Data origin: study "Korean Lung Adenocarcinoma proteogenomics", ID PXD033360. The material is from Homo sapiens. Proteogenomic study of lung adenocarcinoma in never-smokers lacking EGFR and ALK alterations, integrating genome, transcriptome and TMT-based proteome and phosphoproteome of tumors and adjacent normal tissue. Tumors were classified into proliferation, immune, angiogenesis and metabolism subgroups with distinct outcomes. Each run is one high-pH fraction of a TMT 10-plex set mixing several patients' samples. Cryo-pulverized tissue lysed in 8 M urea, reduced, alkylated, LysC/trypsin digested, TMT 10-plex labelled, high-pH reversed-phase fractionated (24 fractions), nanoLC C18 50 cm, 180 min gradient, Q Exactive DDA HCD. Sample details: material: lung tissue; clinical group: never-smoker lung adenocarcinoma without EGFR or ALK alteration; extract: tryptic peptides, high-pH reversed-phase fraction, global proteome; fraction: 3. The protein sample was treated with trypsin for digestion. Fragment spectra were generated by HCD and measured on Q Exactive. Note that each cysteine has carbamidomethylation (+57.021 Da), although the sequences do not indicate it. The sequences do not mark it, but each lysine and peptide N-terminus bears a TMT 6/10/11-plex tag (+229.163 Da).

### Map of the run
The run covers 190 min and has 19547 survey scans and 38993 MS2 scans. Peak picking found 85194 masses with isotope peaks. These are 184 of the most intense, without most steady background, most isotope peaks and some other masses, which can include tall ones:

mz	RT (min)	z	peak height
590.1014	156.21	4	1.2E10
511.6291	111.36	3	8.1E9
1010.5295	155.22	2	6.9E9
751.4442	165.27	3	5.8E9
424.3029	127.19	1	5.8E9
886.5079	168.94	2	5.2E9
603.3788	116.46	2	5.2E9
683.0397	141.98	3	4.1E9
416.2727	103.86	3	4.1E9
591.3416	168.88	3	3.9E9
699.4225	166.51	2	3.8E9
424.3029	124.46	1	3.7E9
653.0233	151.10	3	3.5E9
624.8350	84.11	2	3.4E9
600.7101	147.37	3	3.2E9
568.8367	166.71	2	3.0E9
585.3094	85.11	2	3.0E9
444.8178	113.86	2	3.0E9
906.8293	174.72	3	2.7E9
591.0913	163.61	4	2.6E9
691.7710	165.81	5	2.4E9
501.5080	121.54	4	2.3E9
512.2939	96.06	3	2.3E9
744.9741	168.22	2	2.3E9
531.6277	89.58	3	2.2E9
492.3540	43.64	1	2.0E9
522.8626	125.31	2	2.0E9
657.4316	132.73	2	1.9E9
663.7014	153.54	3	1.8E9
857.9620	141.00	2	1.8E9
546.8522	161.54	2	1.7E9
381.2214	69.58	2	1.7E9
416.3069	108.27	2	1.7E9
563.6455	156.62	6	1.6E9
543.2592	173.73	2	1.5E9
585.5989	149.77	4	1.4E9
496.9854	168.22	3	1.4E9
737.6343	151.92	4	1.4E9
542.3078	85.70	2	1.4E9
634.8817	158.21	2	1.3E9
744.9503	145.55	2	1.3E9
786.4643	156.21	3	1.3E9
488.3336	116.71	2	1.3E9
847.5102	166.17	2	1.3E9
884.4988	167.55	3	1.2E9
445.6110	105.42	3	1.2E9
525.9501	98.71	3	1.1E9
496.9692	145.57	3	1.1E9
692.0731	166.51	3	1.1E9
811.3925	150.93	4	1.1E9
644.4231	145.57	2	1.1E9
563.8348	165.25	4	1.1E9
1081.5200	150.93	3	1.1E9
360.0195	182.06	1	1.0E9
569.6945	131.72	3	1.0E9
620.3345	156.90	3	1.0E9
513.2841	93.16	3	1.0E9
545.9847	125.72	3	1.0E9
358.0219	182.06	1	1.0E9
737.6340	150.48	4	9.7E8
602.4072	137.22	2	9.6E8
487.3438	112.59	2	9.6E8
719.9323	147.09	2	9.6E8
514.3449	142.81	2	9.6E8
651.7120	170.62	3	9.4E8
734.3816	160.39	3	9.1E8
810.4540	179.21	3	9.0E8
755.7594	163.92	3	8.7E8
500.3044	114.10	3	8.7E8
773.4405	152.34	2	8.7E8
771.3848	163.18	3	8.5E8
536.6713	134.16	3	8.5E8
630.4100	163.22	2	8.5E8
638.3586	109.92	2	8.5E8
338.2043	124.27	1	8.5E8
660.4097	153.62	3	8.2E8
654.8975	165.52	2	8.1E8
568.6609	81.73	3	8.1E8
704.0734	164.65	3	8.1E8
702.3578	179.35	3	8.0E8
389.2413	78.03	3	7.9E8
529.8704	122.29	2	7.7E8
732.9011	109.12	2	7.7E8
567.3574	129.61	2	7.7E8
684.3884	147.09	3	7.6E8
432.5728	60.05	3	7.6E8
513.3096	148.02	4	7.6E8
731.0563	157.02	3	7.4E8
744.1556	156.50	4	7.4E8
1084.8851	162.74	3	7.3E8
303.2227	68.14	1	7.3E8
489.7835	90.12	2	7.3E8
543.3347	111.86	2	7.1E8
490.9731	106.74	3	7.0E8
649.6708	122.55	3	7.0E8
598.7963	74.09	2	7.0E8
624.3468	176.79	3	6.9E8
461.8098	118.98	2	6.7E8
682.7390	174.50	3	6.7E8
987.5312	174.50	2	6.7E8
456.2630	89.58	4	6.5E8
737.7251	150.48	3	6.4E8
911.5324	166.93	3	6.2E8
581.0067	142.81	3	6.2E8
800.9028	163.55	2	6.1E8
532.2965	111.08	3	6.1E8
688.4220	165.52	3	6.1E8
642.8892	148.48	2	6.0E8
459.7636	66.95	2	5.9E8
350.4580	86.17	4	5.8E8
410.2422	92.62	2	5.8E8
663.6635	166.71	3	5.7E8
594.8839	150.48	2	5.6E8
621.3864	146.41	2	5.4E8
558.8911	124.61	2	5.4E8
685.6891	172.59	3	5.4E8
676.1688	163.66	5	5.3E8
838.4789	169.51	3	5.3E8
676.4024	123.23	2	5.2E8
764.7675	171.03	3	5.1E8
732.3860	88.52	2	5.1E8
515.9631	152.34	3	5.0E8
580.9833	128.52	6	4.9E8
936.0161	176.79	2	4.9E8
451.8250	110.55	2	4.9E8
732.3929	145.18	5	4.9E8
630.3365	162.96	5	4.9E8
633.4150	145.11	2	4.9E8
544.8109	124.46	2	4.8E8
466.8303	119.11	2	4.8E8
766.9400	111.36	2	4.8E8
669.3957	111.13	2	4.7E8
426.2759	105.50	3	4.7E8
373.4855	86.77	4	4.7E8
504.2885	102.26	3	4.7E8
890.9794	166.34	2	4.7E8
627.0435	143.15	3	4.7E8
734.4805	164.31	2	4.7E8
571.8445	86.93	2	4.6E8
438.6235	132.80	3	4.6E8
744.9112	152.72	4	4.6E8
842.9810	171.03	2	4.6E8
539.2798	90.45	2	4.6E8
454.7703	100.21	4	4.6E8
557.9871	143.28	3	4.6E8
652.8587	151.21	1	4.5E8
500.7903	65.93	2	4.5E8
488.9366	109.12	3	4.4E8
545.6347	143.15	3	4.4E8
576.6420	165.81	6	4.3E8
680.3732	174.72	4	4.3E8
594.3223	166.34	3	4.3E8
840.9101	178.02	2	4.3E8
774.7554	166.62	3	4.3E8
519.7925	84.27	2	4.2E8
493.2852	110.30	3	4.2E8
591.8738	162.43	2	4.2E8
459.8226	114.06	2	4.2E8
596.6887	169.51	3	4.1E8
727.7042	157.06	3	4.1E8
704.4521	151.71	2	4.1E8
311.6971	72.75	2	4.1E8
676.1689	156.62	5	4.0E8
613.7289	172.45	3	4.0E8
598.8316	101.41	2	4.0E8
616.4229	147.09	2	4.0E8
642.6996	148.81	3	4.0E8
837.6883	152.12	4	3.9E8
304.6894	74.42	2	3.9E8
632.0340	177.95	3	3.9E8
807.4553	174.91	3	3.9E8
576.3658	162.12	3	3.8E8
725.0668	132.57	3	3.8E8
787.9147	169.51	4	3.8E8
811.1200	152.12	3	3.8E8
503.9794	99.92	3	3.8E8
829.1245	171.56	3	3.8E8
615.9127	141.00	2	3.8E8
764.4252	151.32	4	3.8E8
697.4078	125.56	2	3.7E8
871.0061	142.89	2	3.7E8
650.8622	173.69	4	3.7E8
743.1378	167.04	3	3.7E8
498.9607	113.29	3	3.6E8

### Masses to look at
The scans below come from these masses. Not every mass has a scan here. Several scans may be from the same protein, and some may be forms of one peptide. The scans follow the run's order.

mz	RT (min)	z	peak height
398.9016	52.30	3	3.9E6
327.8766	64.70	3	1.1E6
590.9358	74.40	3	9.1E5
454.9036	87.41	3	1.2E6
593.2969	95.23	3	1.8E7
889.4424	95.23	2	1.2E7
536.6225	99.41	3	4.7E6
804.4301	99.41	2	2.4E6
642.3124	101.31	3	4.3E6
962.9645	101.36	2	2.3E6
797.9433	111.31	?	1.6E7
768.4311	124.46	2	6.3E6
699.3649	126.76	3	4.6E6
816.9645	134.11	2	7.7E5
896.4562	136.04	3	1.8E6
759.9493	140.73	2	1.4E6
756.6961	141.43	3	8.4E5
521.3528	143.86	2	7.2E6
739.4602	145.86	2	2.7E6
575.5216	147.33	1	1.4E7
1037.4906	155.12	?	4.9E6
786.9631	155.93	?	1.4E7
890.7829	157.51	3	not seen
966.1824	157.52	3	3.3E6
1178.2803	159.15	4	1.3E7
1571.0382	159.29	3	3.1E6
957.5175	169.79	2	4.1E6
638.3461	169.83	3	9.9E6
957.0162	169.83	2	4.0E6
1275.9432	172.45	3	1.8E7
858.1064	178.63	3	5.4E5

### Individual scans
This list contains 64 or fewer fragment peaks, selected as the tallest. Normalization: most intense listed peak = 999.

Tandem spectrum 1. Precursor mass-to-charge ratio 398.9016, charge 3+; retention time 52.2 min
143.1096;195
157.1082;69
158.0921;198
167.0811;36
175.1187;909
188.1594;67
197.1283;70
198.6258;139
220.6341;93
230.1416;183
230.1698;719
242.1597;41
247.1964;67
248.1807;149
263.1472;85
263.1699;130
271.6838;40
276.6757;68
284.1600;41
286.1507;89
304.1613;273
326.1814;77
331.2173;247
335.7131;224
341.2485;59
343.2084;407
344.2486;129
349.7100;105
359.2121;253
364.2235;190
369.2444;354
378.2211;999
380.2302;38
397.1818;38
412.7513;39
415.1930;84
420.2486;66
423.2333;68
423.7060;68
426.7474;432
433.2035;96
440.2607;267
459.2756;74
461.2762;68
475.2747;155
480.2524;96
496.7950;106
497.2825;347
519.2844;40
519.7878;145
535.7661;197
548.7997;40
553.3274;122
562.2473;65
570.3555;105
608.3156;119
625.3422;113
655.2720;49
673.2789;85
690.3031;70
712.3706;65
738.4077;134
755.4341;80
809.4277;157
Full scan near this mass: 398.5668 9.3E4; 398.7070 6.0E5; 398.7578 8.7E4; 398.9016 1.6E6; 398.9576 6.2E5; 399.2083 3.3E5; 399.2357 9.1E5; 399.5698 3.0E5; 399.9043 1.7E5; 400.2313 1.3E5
Proposed peptide: RPSQGPPAR
ID confidence: almost certain, 99%
Fragment matches: y1 +R 175.12 | y3 +PA 343.21 | y4 +P 440.26 | y4++ 220.63 | y5 +G 497.28 | y6 +Q 625.34 | y7 +S 712.37 | y8 +P 809.43 | b3 +RPS 570.36 | b4++ +Q 349.71 | b5 +G 755.43 | b5++ 378.22 | b6++ +P 426.75 | b7++ +P 475.27 | y1-H2O 157.11 | y1-NH3 158.09 | y3-NH3 326.18 | y4-NH3 423.23 | y5-NH3 480.25 | y6-NH3 608.32 | b3-NH3 553.33 | b3-H2O++ 276.68 | b5-NH3 738.41 | whole tag 230.17

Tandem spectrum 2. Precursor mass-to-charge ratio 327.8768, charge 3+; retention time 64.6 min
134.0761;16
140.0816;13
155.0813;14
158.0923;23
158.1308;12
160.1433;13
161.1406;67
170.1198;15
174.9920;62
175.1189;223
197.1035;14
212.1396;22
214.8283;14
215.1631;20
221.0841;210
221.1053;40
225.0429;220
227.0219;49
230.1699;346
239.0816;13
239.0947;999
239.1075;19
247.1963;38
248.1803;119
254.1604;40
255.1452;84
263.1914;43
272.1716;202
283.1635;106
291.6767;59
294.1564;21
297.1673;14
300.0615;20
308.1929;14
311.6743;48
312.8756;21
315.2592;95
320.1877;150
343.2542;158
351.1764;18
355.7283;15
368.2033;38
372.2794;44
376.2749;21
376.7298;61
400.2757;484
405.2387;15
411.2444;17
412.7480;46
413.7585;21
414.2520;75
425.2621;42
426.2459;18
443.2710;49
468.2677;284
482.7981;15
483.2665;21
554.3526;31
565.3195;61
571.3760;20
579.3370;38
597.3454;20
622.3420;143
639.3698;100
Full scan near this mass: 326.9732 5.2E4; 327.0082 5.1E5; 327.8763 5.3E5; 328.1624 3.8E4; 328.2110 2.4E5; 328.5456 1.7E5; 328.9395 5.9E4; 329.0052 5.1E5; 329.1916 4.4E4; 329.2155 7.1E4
Proposed peptide: LGPGRPR
ID confidence: almost certain, 98%
Fragment matches: y1 +R 175.12 | y2 +P 272.17 | y5++ +PGR 291.68 | y6 +G 639.37 | y6++ 320.19 | b1 +L 343.25 | b2 +G 400.28 | b4 +PG 554.35 | b5++ +R 355.73 | y1-NH3 158.09 | y2-H2O 254.16 | y2-NH3 255.15 | y3-NH3 411.24 | y4-NH3 468.27 | y5-NH3 565.32 | y5-NH3++ 283.16 | y6-NH3 622.34 | y6-NH3++ 311.67 | a1 315.26 | a2 372.28 | internal GP 155.08 | internal GPGR 368.20 | whole tag 230.17

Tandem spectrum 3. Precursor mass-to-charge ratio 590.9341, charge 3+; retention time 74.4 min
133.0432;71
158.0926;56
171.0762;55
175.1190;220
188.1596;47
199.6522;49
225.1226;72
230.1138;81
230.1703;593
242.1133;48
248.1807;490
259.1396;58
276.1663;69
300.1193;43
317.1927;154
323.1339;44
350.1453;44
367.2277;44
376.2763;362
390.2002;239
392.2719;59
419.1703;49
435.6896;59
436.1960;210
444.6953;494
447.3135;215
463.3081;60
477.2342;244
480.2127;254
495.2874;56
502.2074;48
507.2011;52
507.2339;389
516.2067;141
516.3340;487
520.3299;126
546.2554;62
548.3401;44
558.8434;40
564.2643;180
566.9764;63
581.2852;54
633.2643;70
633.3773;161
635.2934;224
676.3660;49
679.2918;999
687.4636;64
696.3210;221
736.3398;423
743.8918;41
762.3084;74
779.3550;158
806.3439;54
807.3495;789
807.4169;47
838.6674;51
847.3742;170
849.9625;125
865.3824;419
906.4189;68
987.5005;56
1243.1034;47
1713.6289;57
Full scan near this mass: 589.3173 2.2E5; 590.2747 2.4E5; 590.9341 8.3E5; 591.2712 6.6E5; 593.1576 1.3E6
Proposed peptide: CSSDQVETQACTR
ID confidence: almost certain, 99%
Fragment matches: y1 +R 175.12 | y2 +T 276.17 | y3 +C 436.20 | y4 +A 507.23 | y5 +Q 635.29 | y6 +T 736.34 | y7 +E 865.38 | b1 +C 390.20 | b2 +S 477.23 | b3 +S 564.26 | b4 +D 679.29 | b5 +Q 807.35 | b6 +V 906.42 | y1-NH3 158.09 | y2-NH3 259.14 | y3-NH3 419.17 | y7-H2O 847.37 | b3-H2O 546.26 | a5 779.36 | internal TQ 230.11 | imm. C(cam) 133.04 | whole tag 230.17

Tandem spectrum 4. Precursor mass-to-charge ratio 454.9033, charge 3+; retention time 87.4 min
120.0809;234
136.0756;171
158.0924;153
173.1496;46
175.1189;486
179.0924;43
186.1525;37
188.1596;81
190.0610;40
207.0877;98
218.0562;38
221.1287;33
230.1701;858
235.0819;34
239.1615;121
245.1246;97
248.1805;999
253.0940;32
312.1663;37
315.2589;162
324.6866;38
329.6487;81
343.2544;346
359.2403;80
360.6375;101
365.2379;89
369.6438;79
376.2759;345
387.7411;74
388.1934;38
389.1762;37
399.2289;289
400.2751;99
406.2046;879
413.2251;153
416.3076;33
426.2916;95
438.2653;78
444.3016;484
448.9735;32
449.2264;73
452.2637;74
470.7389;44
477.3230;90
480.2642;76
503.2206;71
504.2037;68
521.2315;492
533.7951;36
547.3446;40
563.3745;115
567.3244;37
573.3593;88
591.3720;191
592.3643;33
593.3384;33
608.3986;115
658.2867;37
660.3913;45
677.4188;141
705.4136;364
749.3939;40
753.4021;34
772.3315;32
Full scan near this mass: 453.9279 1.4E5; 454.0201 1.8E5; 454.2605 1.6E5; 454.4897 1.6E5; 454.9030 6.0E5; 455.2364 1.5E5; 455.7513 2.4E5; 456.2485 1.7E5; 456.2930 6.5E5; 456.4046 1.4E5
Proposed peptide: LTFNHDGSSR
ID confidence: almost certain, 99%
Fragment matches: y1 +R 175.12 | y4 +GSS 406.20 | y5 +D 521.23 | y6 +H 658.29 | y6++ 329.65 | y7 +N 772.33 | b1 +L 343.25 | b2 +T 444.30 | b3 +F 591.37 | b4 +N 705.41 | y1-NH3 158.09 | y2-NH3 245.12 | y4-H2O 388.19 | y4-NH3 389.18 | y5-H2O 503.22 | y5-NH3 504.20 | b2-H2O 426.29 | b3-H2O 573.36 | b5-NH3++ 413.23 | b6-NH3++ 470.74 | a1 315.26 | a2 416.31 | a3 563.37 | a4 677.42 | precursor-NH3+++ 449.23 | internal HD 253.09 | imm. F 120.08 | whole tag 230.17

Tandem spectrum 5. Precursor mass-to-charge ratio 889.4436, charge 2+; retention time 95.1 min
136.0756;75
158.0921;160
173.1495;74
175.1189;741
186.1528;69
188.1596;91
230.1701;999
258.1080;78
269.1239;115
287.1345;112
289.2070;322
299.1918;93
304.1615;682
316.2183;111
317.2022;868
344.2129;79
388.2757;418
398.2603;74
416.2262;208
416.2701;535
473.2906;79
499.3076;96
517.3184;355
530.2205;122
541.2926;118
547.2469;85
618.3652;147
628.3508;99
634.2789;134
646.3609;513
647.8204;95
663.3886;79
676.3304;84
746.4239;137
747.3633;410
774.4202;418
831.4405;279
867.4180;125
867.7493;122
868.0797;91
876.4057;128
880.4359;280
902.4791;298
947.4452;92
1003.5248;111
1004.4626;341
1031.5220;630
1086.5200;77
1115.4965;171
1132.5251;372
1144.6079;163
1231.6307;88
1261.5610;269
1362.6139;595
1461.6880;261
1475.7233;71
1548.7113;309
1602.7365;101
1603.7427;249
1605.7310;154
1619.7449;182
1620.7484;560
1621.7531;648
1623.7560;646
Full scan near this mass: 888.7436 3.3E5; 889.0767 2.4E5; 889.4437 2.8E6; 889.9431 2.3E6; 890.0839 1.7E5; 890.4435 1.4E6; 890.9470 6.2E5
Proposed peptide: SVTEQGAELSNEER
ID confidence: almost certain, 99%
Fragment matches: y1 +R 175.12 | y2 +E 304.16 | y4 +NE 547.25 | y5 +S 634.28 | y6 +L 747.36 | y7 +E 876.41 | y8 +A 947.45 | y9 +G 1004.46 | y10 +Q 1132.53 | y11 +E 1261.56 | y12 +T 1362.61 | y13 +V 1461.69 | b1 +S 317.20 | b2 +V 416.27 | b3 +T 517.32 | b4 +E 646.36 | b5 +Q 774.42 | b6 +G 831.44 | b7 +A 902.48 | b8 +E 1031.52 | b9 +L 1144.61 | b10 +S 1231.63 | y1-NH3 158.09 | y2-NH3 287.13 | y4-NH3 530.22 | y10-NH3 1115.50 | b2-H2O 398.26 | b3-H2O 499.31 | b4-H2O 628.35 | a1 289.21 | a2 388.28 | a4 618.37 | a5 746.42 | a8 1003.52 | precursor-H2O++ 880.44 | internal EQ 258.11 | whole tag 230.17

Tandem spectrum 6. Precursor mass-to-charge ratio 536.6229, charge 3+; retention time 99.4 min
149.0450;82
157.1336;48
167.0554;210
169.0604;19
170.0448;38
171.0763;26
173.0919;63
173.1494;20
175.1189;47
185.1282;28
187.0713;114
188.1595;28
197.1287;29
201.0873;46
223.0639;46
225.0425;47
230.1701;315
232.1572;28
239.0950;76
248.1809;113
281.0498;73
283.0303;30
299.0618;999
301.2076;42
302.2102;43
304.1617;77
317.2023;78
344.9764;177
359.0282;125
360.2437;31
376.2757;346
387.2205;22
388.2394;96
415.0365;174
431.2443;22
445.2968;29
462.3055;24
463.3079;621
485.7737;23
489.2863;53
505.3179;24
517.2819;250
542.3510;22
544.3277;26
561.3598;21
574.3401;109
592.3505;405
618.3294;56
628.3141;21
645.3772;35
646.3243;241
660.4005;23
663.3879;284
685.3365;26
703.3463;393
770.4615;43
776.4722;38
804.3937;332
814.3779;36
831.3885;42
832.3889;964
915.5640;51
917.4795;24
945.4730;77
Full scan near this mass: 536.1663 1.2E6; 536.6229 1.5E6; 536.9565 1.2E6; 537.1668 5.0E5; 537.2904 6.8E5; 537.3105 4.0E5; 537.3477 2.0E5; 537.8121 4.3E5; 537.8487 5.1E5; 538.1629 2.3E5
Proposed peptide: SAEEGELAESK
ID confidence: almost certain, 99%
Fragment matches: y1 +K 376.28 | y2 +S 463.31 | y2++ 232.16 | y3 +E 592.35 | y4 +A 663.39 | y5 +L 776.47 | b1 +S 317.20 | b2 +A 388.24 | b3 +E 517.28 | b4 +E 646.32 | b5 +G 703.35 | b6 +E 832.39 | b7 +L 945.47 | y2-H2O 445.30 | y3-H2O 574.34 | y4-H2O 645.38 | b4-H2O 628.31 | b5-H2O 685.34 | b6-H2O 814.38 | a2 360.24 | a3 489.29 | a4 618.33 | a6 804.39 | a7 917.48 | internal LA-CO 157.13 | internal EG-H2O 169.06 | internal AE-CO 173.09 | internal LA 185.13 | internal EG 187.07 | internal AE 201.09 | whole tag 230.17

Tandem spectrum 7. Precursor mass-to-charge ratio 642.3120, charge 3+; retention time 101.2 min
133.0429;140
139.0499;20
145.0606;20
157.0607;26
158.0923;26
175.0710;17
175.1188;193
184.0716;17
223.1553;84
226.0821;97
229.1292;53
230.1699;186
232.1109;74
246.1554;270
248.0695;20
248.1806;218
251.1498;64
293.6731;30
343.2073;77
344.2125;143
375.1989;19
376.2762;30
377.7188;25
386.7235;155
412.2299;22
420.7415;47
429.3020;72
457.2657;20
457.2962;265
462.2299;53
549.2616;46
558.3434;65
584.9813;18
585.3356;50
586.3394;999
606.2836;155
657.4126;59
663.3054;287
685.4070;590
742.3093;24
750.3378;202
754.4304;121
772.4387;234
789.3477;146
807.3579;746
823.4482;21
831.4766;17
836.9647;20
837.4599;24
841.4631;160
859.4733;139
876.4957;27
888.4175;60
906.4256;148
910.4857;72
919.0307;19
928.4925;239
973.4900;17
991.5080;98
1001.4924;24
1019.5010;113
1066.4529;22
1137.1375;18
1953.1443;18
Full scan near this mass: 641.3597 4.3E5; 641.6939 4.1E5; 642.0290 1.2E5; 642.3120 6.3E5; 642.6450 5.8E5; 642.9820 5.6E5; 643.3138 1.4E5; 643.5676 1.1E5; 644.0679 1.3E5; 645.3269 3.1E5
Proposed peptide: NLEVSSCVGSGGSSEAR
ID confidence: almost certain, 99%
Fragment matches: y1 +R 175.12 | y2 +A 246.16 | y3 +E 375.20 | y4 +S 462.23 | y5 +S 549.26 | y6 +G 606.28 | y7 +G 663.31 | y8 +S 750.34 | y9 +G 807.36 | y10 +V 906.43 | y11 +C 1066.45 | b1 +N 344.21 | b2 +L 457.30 | b3 +E 586.34 | b4 +V 685.41 | b5 +S 772.44 | b6 +S 859.47 | b7 +C 1019.50 | y1-NH3 158.09 | y2-NH3 229.13 | y9-H2O 789.35 | y10-H2O 888.42 | b5-H2O 754.43 | b6-H2O 841.46 | b7-H2O 1001.49 | a2 429.30 | a3 558.34 | a4 657.41 | a6 831.48 | a7 991.51 | internal GS 145.06 | internal SS-H2O 157.06 | internal SS 175.07 | internal SC 248.07 | imm. C(cam) 133.04 | whole tag 230.17

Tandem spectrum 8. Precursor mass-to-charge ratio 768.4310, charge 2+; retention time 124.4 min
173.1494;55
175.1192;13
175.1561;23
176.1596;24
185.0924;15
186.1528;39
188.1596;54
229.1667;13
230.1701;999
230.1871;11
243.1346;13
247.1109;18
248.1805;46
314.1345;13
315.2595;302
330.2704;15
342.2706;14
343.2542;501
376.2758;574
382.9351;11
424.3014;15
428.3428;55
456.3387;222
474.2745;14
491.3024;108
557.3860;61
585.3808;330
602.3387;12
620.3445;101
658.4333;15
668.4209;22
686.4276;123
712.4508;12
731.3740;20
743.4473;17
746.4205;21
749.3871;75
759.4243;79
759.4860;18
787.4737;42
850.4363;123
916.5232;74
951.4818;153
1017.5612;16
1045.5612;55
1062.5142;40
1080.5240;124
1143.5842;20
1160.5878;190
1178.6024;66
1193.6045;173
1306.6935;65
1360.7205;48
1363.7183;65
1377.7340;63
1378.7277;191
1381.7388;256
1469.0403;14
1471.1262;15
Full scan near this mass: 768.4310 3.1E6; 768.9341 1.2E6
Proposed peptide: LLETTEEDK
ID confidence: almost certain, 99%
Fragment matches: y1 +K 376.28 | y2 +D 491.30 | y3 +E 620.34 | y4 +E 749.39 | y5 +T 850.44 | y6 +T 951.48 | y7 +E 1080.52 | y8 +L 1193.60 | b1 +L 343.25 | b2 +L 456.34 | b3 +E 585.38 | b4 +T 686.43 | b5 +T 787.47 | b6 +E 916.52 | b7 +E 1045.56 | b8 +D 1160.59 | y2-NH3 474.27 | y3-H2O 602.34 | y4-H2O 731.37 | y7-H2O 1062.51 | b4-H2O 668.42 | a1 315.26 | a2 428.34 | a3 557.39 | a4 658.43 | a5 759.49 | a7 1017.56 | precursor-H2O++ 759.42 | internal LE 243.13 | whole tag 230.17

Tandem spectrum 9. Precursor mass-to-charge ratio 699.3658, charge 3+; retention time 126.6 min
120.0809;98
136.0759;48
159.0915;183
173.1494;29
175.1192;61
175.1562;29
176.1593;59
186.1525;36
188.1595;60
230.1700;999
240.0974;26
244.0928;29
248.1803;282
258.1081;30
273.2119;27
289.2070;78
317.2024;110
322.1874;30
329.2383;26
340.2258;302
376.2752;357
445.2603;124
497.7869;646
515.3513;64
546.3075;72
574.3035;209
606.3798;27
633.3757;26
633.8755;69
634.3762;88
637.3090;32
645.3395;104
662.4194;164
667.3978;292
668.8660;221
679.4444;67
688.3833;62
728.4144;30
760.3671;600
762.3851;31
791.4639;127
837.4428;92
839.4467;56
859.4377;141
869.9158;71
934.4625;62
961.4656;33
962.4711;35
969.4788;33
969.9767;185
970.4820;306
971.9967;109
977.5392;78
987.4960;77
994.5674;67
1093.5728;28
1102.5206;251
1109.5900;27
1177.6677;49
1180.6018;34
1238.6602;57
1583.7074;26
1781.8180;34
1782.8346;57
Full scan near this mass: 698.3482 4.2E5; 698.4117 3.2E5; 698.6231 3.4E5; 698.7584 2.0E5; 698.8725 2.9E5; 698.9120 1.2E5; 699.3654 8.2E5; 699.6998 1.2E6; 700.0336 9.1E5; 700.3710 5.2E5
Proposed peptide: SQEADVQDWEFRK
ID confidence: almost certain, 99%
Fragment matches: y1 +K 376.28 | y3 +FR 679.44 | y3++ 340.23 | y5 +WE 994.57 | y5++ 497.79 | y6 +D 1109.59 | y8++ +VQ 668.87 | b1 +S 317.20 | b2 +Q 445.26 | b3 +E 574.30 | b4 +A 645.34 | b5 +D 760.37 | b6 +V 859.44 | b7 +Q 987.50 | b8 +D 1102.52 | y2-NH3 515.35 | y3-NH3 662.42 | y4-NH3 791.46 | y5-NH3 977.54 | b7-H2O 969.48 | a1 289.21 | a3 546.31 | internal QE-H2O 240.10 | internal QD 244.09 | internal QE 258.11 | imm. F 120.08 | imm. W 159.09 | whole tag 230.17

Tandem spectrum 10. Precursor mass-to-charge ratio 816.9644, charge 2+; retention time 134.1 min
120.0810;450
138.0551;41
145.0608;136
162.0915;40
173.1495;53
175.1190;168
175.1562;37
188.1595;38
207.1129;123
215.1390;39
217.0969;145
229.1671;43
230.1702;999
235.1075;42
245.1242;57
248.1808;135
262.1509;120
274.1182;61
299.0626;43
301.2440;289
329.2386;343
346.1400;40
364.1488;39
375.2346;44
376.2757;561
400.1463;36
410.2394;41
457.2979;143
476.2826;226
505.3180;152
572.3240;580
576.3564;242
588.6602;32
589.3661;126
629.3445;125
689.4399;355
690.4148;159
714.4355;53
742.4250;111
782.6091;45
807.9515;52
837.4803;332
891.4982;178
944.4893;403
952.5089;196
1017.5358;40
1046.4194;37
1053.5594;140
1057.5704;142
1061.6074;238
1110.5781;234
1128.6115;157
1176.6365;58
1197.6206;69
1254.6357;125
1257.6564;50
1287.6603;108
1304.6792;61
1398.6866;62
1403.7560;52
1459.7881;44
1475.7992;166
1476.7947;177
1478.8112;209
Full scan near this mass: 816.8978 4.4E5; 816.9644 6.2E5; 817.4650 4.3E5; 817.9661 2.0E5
Proposed peptide: VQDGLSDIAEK
ID confidence: almost certain, 99%
Fragment matches: y1 +K 376.28 | y2 +E 505.32 | y3 +A 576.36 | y4 +I 689.44 | y6 +SD 891.50 | y8 +GL 1061.61 | y9 +D 1176.64 | y10 +Q 1304.68 | b1 +V 329.24 | b2 +Q 457.30 | b3 +D 572.32 | b4 +G 629.34 | b5 +L 742.43 | b7 +SD 944.49 | b8 +I 1057.57 | b9 +A 1128.61 | b10 +E 1257.66 | y10-NH3 1287.66 | a1 301.24 | a5 714.44 | precursor-H2O++ 807.95 | whole tag 230.17

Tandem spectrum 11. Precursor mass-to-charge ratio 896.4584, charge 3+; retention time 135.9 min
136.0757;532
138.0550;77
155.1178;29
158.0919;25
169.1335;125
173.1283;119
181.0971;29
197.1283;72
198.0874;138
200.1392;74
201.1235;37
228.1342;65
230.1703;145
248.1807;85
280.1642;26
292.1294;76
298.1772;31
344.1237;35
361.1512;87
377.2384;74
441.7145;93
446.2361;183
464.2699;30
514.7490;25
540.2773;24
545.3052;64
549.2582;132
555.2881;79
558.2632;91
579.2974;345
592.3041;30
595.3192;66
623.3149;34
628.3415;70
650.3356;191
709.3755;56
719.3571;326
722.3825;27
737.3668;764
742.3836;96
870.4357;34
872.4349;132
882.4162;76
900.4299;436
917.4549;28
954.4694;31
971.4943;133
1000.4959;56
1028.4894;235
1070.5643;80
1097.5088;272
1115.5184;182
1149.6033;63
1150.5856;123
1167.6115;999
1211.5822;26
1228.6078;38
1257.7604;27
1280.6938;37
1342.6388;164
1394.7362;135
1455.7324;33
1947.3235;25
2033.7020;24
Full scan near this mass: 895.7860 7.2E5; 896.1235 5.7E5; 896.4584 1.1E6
Proposed peptide: FSDASYQSINIPVTQNM[Oxidation]VPSSR via the M+1 peak
ID confidence: more likely than not, 80%
Other possibilities: something else (less likely, 20%)
Fragment matches: y4 446.24 | y5 +V 545.31 | b1 +F 377.24 | b2 +S 464.27 | b3 +D 579.30 | b4 +A 650.34 | b5 +S 737.37 | b6 +Y 900.43 | b7 +Q 1028.49 | b8 +S 1115.52 | b9 +I 1228.61 | b10 +N 1342.64 | b11 +I 1455.73 | y1-NH3 158.09 | y6-CH4SO 628.34 | y7-CH4SO 742.38 | y9-CH4SO 971.49 | y10-CH4SO 1070.56 | y11-CH4SO 1167.61 | y12-CH4SO 1280.69 | y13-CH4SO 1394.74 | b5-H2O 719.36 | b6-H2O 882.42 | b8-H2O 1097.51 | b9-NH3 1211.58 | a5 709.38 | a6 872.43 | a7 1000.50 | internal PV-CO 169.13 | internal SI-CO 173.13 | internal PV 197.13 | internal IN-CO 200.14 | internal SI 201.12 | internal IN 228.13 | internal PVT-H2O 280.16 | internal YQ 292.13 | internal PVT 298.18 | internal NM[Oxidation]V 361.15 | internal PVTQN 540.28 | imm. Y 136.08 | whole tag 230.17

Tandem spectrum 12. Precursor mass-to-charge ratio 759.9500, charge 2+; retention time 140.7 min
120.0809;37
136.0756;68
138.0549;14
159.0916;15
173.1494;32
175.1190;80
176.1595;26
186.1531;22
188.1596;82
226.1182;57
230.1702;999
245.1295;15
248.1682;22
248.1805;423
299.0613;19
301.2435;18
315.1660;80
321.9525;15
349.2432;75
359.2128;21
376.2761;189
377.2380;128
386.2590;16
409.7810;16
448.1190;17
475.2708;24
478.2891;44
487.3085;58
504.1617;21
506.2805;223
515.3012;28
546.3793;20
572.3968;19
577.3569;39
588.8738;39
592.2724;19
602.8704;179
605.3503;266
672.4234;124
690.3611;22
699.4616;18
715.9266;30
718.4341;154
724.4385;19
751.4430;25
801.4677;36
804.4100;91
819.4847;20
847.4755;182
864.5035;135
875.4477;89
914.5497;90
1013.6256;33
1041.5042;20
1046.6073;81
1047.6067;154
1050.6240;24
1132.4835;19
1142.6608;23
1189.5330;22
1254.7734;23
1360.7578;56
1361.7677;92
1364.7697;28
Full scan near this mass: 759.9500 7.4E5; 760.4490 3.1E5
Proposed peptide: FEVIEKPQA
ID confidence: almost certain, 99%
Fragment matches: y3 +PQA 315.17 | y4 +K 672.42 | y5 +E 801.47 | y6 +I 914.55 | y7 +V 1013.63 | y8 +E 1142.66 | b1 +F 377.24 | b2 +E 506.28 | b3 +V 605.35 | b4 +I 718.43 | b5 +E 847.48 | b6++ +K 602.87 | a1 349.24 | a2 478.29 | a3 577.36 | a5 819.48 | precursor-NH3++ 751.44 | internal VIEK 699.46 | imm. F 120.08 | whole tag 230.17

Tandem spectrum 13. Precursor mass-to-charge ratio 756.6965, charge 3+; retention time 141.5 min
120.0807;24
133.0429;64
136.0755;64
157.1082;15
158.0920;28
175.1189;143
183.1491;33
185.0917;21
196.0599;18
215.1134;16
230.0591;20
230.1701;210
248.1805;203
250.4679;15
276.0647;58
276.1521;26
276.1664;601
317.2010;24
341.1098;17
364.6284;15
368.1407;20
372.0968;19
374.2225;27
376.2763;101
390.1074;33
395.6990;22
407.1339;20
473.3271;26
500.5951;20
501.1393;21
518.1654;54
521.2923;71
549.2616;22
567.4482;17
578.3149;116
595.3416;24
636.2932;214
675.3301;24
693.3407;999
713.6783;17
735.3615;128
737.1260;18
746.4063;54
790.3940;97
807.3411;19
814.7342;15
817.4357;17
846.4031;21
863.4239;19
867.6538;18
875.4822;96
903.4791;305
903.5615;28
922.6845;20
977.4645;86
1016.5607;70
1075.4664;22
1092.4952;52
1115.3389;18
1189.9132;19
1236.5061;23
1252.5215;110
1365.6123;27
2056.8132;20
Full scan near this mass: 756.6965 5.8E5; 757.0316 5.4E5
Proposed peptide: SGFGDPLICDNQVSTGDTR
ID confidence: almost certain, 99%
Fragment matches: y1 +R 175.12 | y2 +T 276.17 | y5 +TGD 549.26 | y6 +S 636.29 | y7 +V 735.36 | y8 +Q 863.42 | y9 +N 977.46 | y10 +D 1092.50 | y11 +C 1252.52 | y12 +I 1365.61 | b1 +S 317.20 | b2 +G 374.22 | b3 +F 521.29 | b4 +G 578.31 | b5 +D 693.34 | b6 +P 790.39 | b7 +L 903.48 | b8 +I 1016.56 | y1-H2O 157.11 | y1-NH3 158.09 | y8-NH3 846.40 | y10-NH3 1075.47 | b5-H2O 675.33 | a7 875.48 | internal CD 276.06 | internal CDN 390.11 | internal CDNQ 518.17 | imm. F 120.08 | imm. C(cam) 133.04 | whole tag 230.17

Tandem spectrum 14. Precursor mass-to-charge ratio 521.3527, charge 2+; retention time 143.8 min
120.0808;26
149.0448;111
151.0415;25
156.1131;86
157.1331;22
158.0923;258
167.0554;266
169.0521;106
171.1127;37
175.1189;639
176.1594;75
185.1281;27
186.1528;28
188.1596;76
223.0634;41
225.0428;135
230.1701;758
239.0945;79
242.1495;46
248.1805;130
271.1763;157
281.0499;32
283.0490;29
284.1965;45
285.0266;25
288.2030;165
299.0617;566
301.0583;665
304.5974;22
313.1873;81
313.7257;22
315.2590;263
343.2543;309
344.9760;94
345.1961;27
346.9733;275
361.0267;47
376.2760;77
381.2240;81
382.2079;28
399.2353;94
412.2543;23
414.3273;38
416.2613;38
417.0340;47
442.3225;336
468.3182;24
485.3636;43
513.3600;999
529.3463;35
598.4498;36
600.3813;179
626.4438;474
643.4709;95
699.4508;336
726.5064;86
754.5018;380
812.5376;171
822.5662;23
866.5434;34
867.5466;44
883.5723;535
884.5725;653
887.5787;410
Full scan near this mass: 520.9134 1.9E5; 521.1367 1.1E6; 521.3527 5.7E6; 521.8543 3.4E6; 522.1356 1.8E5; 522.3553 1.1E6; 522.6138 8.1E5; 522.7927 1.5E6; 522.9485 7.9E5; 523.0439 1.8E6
Proposed peptide: LVALQLR
ID confidence: almost certain, 99%
Fragment matches: y1 +R 175.12 | y2 +L 288.20 | y3 +Q 416.26 | y4 +L 529.35 | y5 +A 600.38 | y6 +V 699.45 | b1 +L 343.25 | b2 +V 442.32 | b3 +A 513.36 | b4 +L 626.44 | b5 +Q 754.50 | y1-NH3 158.09 | y2-NH3 271.18 | y3-NH3 399.24 | a1 315.26 | a2 414.33 | a3 485.36 | a4 598.45 | a5 726.51 | internal AL-CO 157.13 | internal VA 171.11 | internal AL 185.13 | internal LQ 242.15 | internal VAL 284.20 | internal ALQ 313.19 | internal VALQ 412.25 | whole tag 230.17

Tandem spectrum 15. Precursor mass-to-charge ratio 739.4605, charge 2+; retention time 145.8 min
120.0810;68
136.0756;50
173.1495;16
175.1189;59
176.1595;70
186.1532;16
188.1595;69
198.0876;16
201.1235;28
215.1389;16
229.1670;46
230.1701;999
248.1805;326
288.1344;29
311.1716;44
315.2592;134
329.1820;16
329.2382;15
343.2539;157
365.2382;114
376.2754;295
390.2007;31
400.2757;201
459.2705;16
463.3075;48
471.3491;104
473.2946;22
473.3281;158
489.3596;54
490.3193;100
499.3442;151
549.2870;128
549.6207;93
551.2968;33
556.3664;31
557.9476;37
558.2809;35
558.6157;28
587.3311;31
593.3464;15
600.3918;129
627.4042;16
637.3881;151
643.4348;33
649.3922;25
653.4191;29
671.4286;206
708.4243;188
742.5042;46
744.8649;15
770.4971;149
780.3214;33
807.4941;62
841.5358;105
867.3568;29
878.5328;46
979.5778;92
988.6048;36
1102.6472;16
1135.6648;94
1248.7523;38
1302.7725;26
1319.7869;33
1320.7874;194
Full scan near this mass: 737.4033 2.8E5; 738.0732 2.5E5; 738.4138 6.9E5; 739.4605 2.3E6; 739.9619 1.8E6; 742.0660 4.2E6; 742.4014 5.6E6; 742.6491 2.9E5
Proposed peptide: IGVTAVAFNK
ID confidence: almost certain, 99%
Fragment matches: y1 +K 376.28 | y2 +N 490.32 | y3 +F 637.39 | y4 +A 708.42 | y5 +V 807.49 | y6 +A 878.53 | y7 +T 979.58 | y9 +GV 1135.66 | b1 +I 343.25 | b2 +G 400.28 | b3 +V 499.34 | b4 +T 600.39 | b5 +A 671.43 | b6 +V 770.50 | b7 +A 841.54 | b8 +F 988.60 | b9 +N 1102.65 | y2-NH3 473.29 | b5-H2O 653.42 | a1 315.26 | a3 471.35 | a5 643.43 | a6 742.50 | internal VT 201.12 | internal GVTA 329.18 | imm. F 120.08 | whole tag 230.17

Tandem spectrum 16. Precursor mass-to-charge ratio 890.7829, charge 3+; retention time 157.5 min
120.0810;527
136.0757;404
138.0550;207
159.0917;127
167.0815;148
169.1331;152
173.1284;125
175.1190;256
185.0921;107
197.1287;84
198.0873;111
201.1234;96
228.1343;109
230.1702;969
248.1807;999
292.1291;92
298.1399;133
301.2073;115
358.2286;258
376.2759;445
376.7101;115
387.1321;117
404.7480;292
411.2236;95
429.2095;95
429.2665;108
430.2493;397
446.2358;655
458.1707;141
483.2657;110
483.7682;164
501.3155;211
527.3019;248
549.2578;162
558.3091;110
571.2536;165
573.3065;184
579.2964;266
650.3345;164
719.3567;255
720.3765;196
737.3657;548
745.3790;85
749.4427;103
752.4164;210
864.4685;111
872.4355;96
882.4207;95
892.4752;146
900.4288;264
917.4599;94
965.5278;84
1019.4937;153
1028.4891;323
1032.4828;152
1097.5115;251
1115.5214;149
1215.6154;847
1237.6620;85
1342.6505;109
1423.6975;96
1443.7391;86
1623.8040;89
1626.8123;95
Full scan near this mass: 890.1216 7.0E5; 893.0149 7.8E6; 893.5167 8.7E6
Proposed peptide: FSDASYQSINIPVTQNMVPSSR
ID confidence: almost certain, 99%
Fragment matches: y1 +R 175.12 | y4 +PSS 446.24 | y9 1019.49 | y11 +PV 1215.62 | b3 +FSD 579.30 | b4 +A 650.33 | b5 +S 737.37 | b6 +Y 900.43 | b7 +Q 1028.49 | b8 +S 1115.52 | b10 +IN 1342.65 | y4-NH3 429.21 | b5-H2O 719.36 | b6-H2O 882.42 | b8-H2O 1097.51 | a6 872.44 | internal PS-H2O 167.08 | internal PV-CO 169.13 | internal SI-CO 173.13 | internal PS 185.09 | internal PV 197.13 | internal SI 201.12 | internal IN 228.13 | internal YQ 292.13 | imm. F 120.08 | imm. Y 136.08 | whole tag 230.17

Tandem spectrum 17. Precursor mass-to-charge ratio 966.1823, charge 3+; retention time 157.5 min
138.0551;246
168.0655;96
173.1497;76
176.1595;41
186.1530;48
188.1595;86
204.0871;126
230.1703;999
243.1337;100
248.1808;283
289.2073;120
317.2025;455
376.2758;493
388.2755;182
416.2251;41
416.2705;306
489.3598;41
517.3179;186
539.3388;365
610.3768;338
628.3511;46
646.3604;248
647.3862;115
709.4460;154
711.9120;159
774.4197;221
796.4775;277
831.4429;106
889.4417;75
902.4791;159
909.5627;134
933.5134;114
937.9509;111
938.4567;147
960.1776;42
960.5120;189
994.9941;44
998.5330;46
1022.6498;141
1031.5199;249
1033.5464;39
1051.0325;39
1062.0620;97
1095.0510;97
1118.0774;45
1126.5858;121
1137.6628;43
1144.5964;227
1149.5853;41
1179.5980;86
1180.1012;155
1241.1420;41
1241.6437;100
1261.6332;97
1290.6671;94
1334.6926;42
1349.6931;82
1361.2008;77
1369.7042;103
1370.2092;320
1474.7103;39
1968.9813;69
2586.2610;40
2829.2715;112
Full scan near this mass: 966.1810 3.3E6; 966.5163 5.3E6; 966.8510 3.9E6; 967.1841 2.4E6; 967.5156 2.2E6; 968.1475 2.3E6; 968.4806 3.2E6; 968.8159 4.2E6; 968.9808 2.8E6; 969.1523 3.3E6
Against scan 5, this peptide measures about 1118.65 Da heavier. Shared peaks include scan 5's b2, b3, b4, b5, b6, b7, b8 and b9.
Proposed peptide: SVTEQGAELSNEERN[Deamidated]LLSVAYK
ID confidence: almost certain, 98%
Fragment matches: y1 +K 376.28 | y2 +Y 539.34 | y3 +A 610.38 | y4 +V 709.45 | y5 +S 796.48 | y6 +L 909.56 | y7 +L 1022.65 | y8 +N[Deamidated] 1137.66 | y9++ +R 647.39 | y10++ +E 711.91 | y14++ 933.51 | y16++ +AE 1033.55 | y17++ +G 1062.06 | y20++ +TEQ 1241.14 | y21++ +V 1290.67 | b1 +S 317.20 | b2 +V 416.27 | b3 +T 517.32 | b4 +E 646.36 | b5 +Q 774.42 | b6 +G 831.44 | b7 +A 902.48 | b8 +E 1031.52 | b9 +L 1144.60 | b12 +SNE 1474.71 | b15++ +ERN[Deamidated] 937.95 | b17++ +LL 1051.03 | b20++ +SVA 1179.60 | b4-H2O 628.35 | b9-H2O 1126.59 | a1 289.21 | a2 388.28 | precursor-H2O+++ 960.18 | precursor-NH3+++ 960.51 | internal EL 243.13 | whole tag 230.17 | b15++ M+1 938.46 | b20++ M+1 1180.10 | y20++ M+1 1241.64

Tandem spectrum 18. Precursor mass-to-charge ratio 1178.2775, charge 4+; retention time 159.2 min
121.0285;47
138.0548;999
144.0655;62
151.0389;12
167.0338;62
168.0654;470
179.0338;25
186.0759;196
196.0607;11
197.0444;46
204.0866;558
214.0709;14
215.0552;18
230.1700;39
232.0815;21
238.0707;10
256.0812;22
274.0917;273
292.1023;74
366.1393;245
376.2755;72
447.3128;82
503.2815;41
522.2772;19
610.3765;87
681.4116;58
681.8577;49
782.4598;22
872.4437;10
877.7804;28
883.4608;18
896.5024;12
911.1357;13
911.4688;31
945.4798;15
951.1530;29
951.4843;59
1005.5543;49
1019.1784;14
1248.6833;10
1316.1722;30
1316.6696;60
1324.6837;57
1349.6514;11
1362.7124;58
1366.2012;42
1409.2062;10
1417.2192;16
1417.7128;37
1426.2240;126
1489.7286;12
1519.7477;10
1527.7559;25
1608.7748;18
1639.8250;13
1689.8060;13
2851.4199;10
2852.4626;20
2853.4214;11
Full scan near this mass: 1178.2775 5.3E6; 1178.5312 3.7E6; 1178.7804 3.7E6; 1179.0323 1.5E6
Proposed peptide: YELRVDLEDFENNTAYAK with an N-glycan of about 2061 Da, composition not settled, taking the precursor as the M+1 isotope peak
ID confidence: highly likely, 90%
Fragment matches: y1 +K 376.28 | y2 +A 447.31 | y3 +Y 610.38 | y4 +A 681.41 | y5 +T 782.46 | y6 +N 896.50 | b2 +YE 522.28 | b6 1005.55 | b6++ 503.28 | b9 +LED 1362.71 | b9++ 681.86 | oxonium HexNAc fragment 138.05 | oxonium HexNAc fragment 144.07 | oxonium HexNAc-2H2O 168.07 | oxonium HexNAc-H2O 186.08 | oxonium HexNAc 204.09 | oxonium HexHexNAc 366.14 | Y0+++ 883.46 | Y1+++ 951.15 | Y0++ 1324.68 | Y1++ 1426.22 | Y2++ 1527.76 | Y3++ 1608.77 | Y4++ 1689.81 | Y1 2851.42 | whole tag 230.17 | Y1+++ M+1 951.48

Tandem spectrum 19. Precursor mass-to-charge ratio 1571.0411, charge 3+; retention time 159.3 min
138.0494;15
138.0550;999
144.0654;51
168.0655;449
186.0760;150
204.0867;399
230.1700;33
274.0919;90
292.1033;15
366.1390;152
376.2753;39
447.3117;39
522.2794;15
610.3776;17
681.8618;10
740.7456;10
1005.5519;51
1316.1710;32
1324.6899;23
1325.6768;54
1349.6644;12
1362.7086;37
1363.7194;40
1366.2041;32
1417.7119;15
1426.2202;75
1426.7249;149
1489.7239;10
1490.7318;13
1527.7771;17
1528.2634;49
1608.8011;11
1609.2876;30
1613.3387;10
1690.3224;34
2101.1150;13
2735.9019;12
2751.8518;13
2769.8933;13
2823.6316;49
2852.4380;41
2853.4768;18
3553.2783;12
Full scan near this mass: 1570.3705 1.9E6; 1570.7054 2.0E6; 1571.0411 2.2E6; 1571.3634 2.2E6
Proposed peptide: YELRVDLEDFENNTAYAK carrying about 2061 Da of N-glycan of unsettled composition, taking the precursor as the M+2 isotope peak
ID confidence: highly likely, 90%
Fragment matches: y1 +K 376.28 | y2 +A 447.31 | y3 +Y 610.38 | b2 +YE 522.28 | b6 1005.55 | b9 +LED 1362.71 | b9++ 681.86 | oxonium HexNAc fragment 138.06 | oxonium HexNAc fragment 144.07 | oxonium HexNAc-2H2O 168.07 | oxonium HexNAc-H2O 186.08 | oxonium HexNAc 204.09 | oxonium HexHexNAc 366.14 | Y0++ 1324.69 | Y1++ 1426.22 | Y2++ 1527.78 | Y3++ 1608.80 | whole tag 230.17 | b9 M+1 1363.72 | Y1++ M+1 1426.72

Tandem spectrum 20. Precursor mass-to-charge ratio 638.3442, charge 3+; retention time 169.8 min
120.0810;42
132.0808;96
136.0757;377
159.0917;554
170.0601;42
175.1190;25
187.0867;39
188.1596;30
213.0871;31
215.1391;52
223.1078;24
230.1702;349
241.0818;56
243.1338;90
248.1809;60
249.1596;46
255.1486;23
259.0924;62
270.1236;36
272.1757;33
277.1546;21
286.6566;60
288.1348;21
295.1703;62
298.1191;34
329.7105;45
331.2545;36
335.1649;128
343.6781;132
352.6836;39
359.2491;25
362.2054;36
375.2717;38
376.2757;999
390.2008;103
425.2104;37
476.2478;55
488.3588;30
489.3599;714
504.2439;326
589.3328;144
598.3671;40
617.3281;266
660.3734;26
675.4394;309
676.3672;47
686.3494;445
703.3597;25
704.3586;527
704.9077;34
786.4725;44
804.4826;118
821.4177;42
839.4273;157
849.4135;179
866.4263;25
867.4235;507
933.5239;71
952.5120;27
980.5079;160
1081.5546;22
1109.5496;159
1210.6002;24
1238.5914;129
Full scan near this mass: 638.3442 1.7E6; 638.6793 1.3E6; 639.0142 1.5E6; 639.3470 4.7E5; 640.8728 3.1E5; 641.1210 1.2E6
Proposed peptide: CNISYLEEWLK
ID confidence: almost certain, 99%
Fragment matches: y1 +K 376.28 | y2 +L 489.36 | y3 +W 675.44 | y4 +E 804.48 | y5 +E 933.52 | b1 +C 390.20 | b2 +N 504.24 | b3 +I 617.33 | b4 +S 704.36 | b5 +Y 867.42 | b6 +L 980.51 | b7 +E 1109.55 | b8 +E 1238.59 | y1-NH3 359.25 | y3-NH3++ 329.71 | y4-H2O 786.47 | b4-H2O 686.35 | b5-H2O 849.41 | a1 362.21 | a2 476.25 | a3 589.33 | a4 676.37 | a5 839.43 | a6 952.51 | a7 1081.55 | a8 1210.60 | internal LE-CO 215.14 | internal EE-H2O 241.08 | internal LE 243.13 | internal YL-CO 249.16 | internal EE 259.09 | internal YL 277.15 | imm. Y 136.08 | imm. W 159.09 | whole tag 230.17

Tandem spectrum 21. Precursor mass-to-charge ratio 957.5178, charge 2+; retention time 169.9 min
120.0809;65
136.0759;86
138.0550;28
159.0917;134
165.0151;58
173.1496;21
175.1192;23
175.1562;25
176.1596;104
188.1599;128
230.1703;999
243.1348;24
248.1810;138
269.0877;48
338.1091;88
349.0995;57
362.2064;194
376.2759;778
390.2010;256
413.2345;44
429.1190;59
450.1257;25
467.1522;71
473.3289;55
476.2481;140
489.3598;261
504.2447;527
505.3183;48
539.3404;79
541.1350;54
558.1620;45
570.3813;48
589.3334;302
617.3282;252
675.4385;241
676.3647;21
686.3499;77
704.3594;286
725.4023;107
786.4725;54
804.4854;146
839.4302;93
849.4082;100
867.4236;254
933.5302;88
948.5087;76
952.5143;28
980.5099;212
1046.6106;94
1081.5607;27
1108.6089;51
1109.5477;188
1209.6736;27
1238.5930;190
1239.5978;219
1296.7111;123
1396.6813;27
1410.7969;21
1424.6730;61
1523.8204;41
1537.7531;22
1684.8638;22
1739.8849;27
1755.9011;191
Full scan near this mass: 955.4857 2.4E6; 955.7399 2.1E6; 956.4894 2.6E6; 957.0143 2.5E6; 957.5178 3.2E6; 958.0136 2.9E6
Proposed peptide: CNISYLEEWLK via the M+1 peak
ID confidence: almost certain, 99%
Fragment matches: y1 +K 376.28 | y2 +L 489.36 | y3 +W 675.44 | y4 +E 804.49 | y5 +E 933.53 | y6 +L 1046.61 | y7 +Y 1209.67 | y8 +S 1296.71 | y10 +NI 1523.82 | b1 +C 390.20 | b2 +N 504.24 | b3 +I 617.33 | b4 +S 704.36 | b5 +Y 867.42 | b6 +L 980.51 | b7 +E 1109.55 | b8 +E 1238.59 | b9 +W 1424.67 | b10 +L 1537.75 | y4-H2O 786.47 | b4-H2O 686.35 | b5-H2O 849.41 | a1 362.21 | a2 476.25 | a3 589.33 | a4 676.36 | a5 839.43 | a6 952.51 | a7 1081.56 | a9 1396.68 | precursor-NH3++ 948.51 | internal LE 243.13 | imm. Y 136.08 | imm. W 159.09 | whole tag 230.17 | b8 M+1 1239.60

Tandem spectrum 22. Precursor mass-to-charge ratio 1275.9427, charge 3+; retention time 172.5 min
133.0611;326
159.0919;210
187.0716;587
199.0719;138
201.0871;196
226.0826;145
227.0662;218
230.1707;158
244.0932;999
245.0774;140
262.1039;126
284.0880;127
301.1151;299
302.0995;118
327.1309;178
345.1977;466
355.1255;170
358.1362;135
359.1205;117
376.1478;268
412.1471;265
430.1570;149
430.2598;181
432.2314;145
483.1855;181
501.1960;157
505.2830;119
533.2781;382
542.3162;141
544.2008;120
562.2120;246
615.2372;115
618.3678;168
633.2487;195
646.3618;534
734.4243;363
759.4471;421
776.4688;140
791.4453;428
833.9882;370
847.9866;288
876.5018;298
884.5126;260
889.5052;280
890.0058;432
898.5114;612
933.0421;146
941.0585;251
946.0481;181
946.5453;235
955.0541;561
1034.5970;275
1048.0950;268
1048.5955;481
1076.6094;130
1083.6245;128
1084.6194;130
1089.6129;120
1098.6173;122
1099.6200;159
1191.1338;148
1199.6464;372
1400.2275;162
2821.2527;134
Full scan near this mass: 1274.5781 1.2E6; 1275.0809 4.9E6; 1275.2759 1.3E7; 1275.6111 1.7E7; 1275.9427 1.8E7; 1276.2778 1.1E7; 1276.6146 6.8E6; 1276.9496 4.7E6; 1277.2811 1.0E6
Proposed peptide: DSTLIM[Oxidation]QLLRDNLTLWTSDTQGDEAEAGEGGEN via the M+1 peak
ID confidence: highly likely, 85%
Other possibilities: something else (less likely, 15%)
Fragment matches: y1 +N 133.06 | y2 +E 262.10 | y4 +GG 376.15 | y6 +GE 562.21 | y7 +A 633.25 | b1 +D 345.20 | b2 +S 432.23 | b3 +T 533.28 | b4 +L 646.36 | b5 +I 759.45 | y2-H2O 244.09 | y2-NH3 245.08 | y3-H2O 301.12 | y3-NH3 302.10 | y4-H2O 358.14 | y4-NH3 359.12 | y6-H2O 544.20 | y7-H2O 615.24 | b8-CH4SO 1083.62 | a3 505.28 | a4 618.37 | internal QGDE 430.16 | imm. W 159.09 | whole tag 230.17 | b8-CH4SO M+1 1084.62

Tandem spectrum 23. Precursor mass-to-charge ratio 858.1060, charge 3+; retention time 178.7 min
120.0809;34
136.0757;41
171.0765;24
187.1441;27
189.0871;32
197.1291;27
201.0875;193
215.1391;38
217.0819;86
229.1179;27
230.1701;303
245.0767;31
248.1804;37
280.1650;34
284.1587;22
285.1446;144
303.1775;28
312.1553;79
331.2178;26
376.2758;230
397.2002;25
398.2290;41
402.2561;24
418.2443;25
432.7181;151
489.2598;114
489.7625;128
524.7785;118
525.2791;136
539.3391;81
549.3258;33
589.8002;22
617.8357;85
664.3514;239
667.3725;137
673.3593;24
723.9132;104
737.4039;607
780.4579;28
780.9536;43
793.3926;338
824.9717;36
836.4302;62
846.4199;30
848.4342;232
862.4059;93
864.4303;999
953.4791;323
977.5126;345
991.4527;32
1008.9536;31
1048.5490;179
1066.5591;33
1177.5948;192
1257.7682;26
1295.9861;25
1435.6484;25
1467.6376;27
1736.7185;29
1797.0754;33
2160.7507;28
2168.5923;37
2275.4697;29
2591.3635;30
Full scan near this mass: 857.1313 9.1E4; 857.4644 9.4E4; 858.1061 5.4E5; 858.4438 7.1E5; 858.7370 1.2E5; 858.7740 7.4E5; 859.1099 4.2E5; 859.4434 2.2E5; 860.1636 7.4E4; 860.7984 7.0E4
Proposed peptide: TAFDEAIAELDTLSEE[Dehydrated]SYK
ID confidence: about even, 45%
Other possibilities: TAFDEAIAELDTLSEES[Dehydrated]YK (less likely, 30%); TAFDEAIAELDTLSE[Dehydrated]ESYK (less likely, 10%); something else (less likely, 15%)
Fragment matches (best match): y1 +K 376.28 | y2 +Y 539.34 | y4 +E[Dehydrated]S 737.40 | y6 +SE 953.48 | y7 +L 1066.56 | b1 +T 331.22 | b2 +A 402.26 | b3 +F 549.33 | b4 +D 664.35 | b5 +E 793.39 | b6 +A 864.43 | b7 +I 977.51 | b8 +A 1048.55 | b9 +E 1177.59 | y5-H2O 848.43 | y7-H2O++ 524.78 | b6-H2O 846.42 | a6 836.43 | internal TL-CO 187.14 | internal DT-CO 189.09 | internal TL-H2O 197.13 | internal EA 201.09 | internal TL 215.14 | internal DT 217.08 | internal LD 229.12 | internal DE 245.08 | imm. F 120.08 | imm. Y 136.08 | whole tag 230.17 | y7-H2O++ M+1 525.28

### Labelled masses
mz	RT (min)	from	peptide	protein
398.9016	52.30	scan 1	RPSQGPPAR	TNKS1BP1
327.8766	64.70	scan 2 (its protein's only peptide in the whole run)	LGPGRPR	SLC2A10 (or a close relative) (rests on one peptide)
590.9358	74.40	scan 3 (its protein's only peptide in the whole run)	CSSDQVETQACTR	TNFRSF1B (rests on one peptide)
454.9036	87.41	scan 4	LTFNHDGSSR	TNKS1BP1
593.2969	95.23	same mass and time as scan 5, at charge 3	SVTEQGAELSNEER	YWHAZ
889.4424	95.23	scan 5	SVTEQGAELSNEER	YWHAZ
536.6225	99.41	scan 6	SAEEGELAESK	TNKS1BP1
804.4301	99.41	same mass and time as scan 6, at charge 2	SAEEGELAESK	TNKS1BP1
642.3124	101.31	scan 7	NLEVSSCVGSGGSSEAR	TNKS1BP1
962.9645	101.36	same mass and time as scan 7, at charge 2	NLEVSSCVGSGGSSEAR	TNKS1BP1
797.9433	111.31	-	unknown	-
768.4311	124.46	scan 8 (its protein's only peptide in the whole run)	LLETTEEDK	TRMT10C (rests on one peptide)
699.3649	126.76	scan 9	SQEADVQDWEFRK	TNKS1BP1
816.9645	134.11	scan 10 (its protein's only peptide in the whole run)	VQDGLSDIAEK	ATRX (rests on one peptide)
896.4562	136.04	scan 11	FSDASYQSINIPVTQNM[Oxidation]VPSSR via the M+1 peak (uncertain)	C5, if the peptide is right
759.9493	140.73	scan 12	FEVIEKPQA	ATP5PF
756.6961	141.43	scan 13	SGFGDPLICDNQVSTGDTR	AGRN
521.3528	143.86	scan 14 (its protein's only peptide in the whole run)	LVALQLR	PSMG2 (rests on one peptide)
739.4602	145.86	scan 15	IGVTAVAFNK	ATP5PF
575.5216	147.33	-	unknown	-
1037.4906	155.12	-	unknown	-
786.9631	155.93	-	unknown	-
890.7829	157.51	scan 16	FSDASYQSINIPVTQNMVPSSR	C5
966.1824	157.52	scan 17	SVTEQGAELSNEERN[Deamidated]LLSVAYK	YWHAZ
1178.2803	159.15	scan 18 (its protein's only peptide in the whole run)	YELRVDLEDFENNTAYAK with an N-glycan of about 2061 Da, composition not settled, taking the precursor as the M+1 isotope peak	MFAP4 (rests on one peptide)
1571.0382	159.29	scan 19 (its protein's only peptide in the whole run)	YELRVDLEDFENNTAYAK plus an N-glycan near 2061 Da; its composition is open, taking the precursor as the M+2 isotope peak	MFAP4 (rests on one peptide)
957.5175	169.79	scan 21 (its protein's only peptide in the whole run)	CNISYLEEWLK via the M+1 peak	MYO5C (rests on one peptide)
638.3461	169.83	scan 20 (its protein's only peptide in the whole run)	CNISYLEEWLK	MYO5C (rests on one peptide)
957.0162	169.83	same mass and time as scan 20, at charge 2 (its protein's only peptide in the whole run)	CNISYLEEWLK	MYO5C (rests on one peptide)
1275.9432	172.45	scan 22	DSTLIM[Oxidation]QLLRDNLTLWTSDTQGDEAEAGEGGEN via the M+1 peak	YWHAZ
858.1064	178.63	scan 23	TAFDEAIAELDTLSEE[Dehydrated]SYK (site uncertain)	YWHAZ

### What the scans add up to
- Scans 1, 4, 6, 7 and 9: 5 peptides of 182 kDa tankyrase-1-binding protein (TNKS1BP1, Q9C0C2). These scans cover residues 187-196, 836-848, 1169-1185, 1543-1551 and 1666-1676 of its 1729 residues.
- Scans 5, 17, 22 and 23: 4 peptides of 14-3-3 protein zeta/delta (YWHAZ, P63104). These scans cover residues 28-49 and 194-245 of its 245 residues.
- Scans 12 and 15: 2 peptides of ATP synthase peripheral stalk subunit F6, mitochondrial (ATP5PF, P18859). These scans cover residues 25-34 and 100-108 of its 108 residues.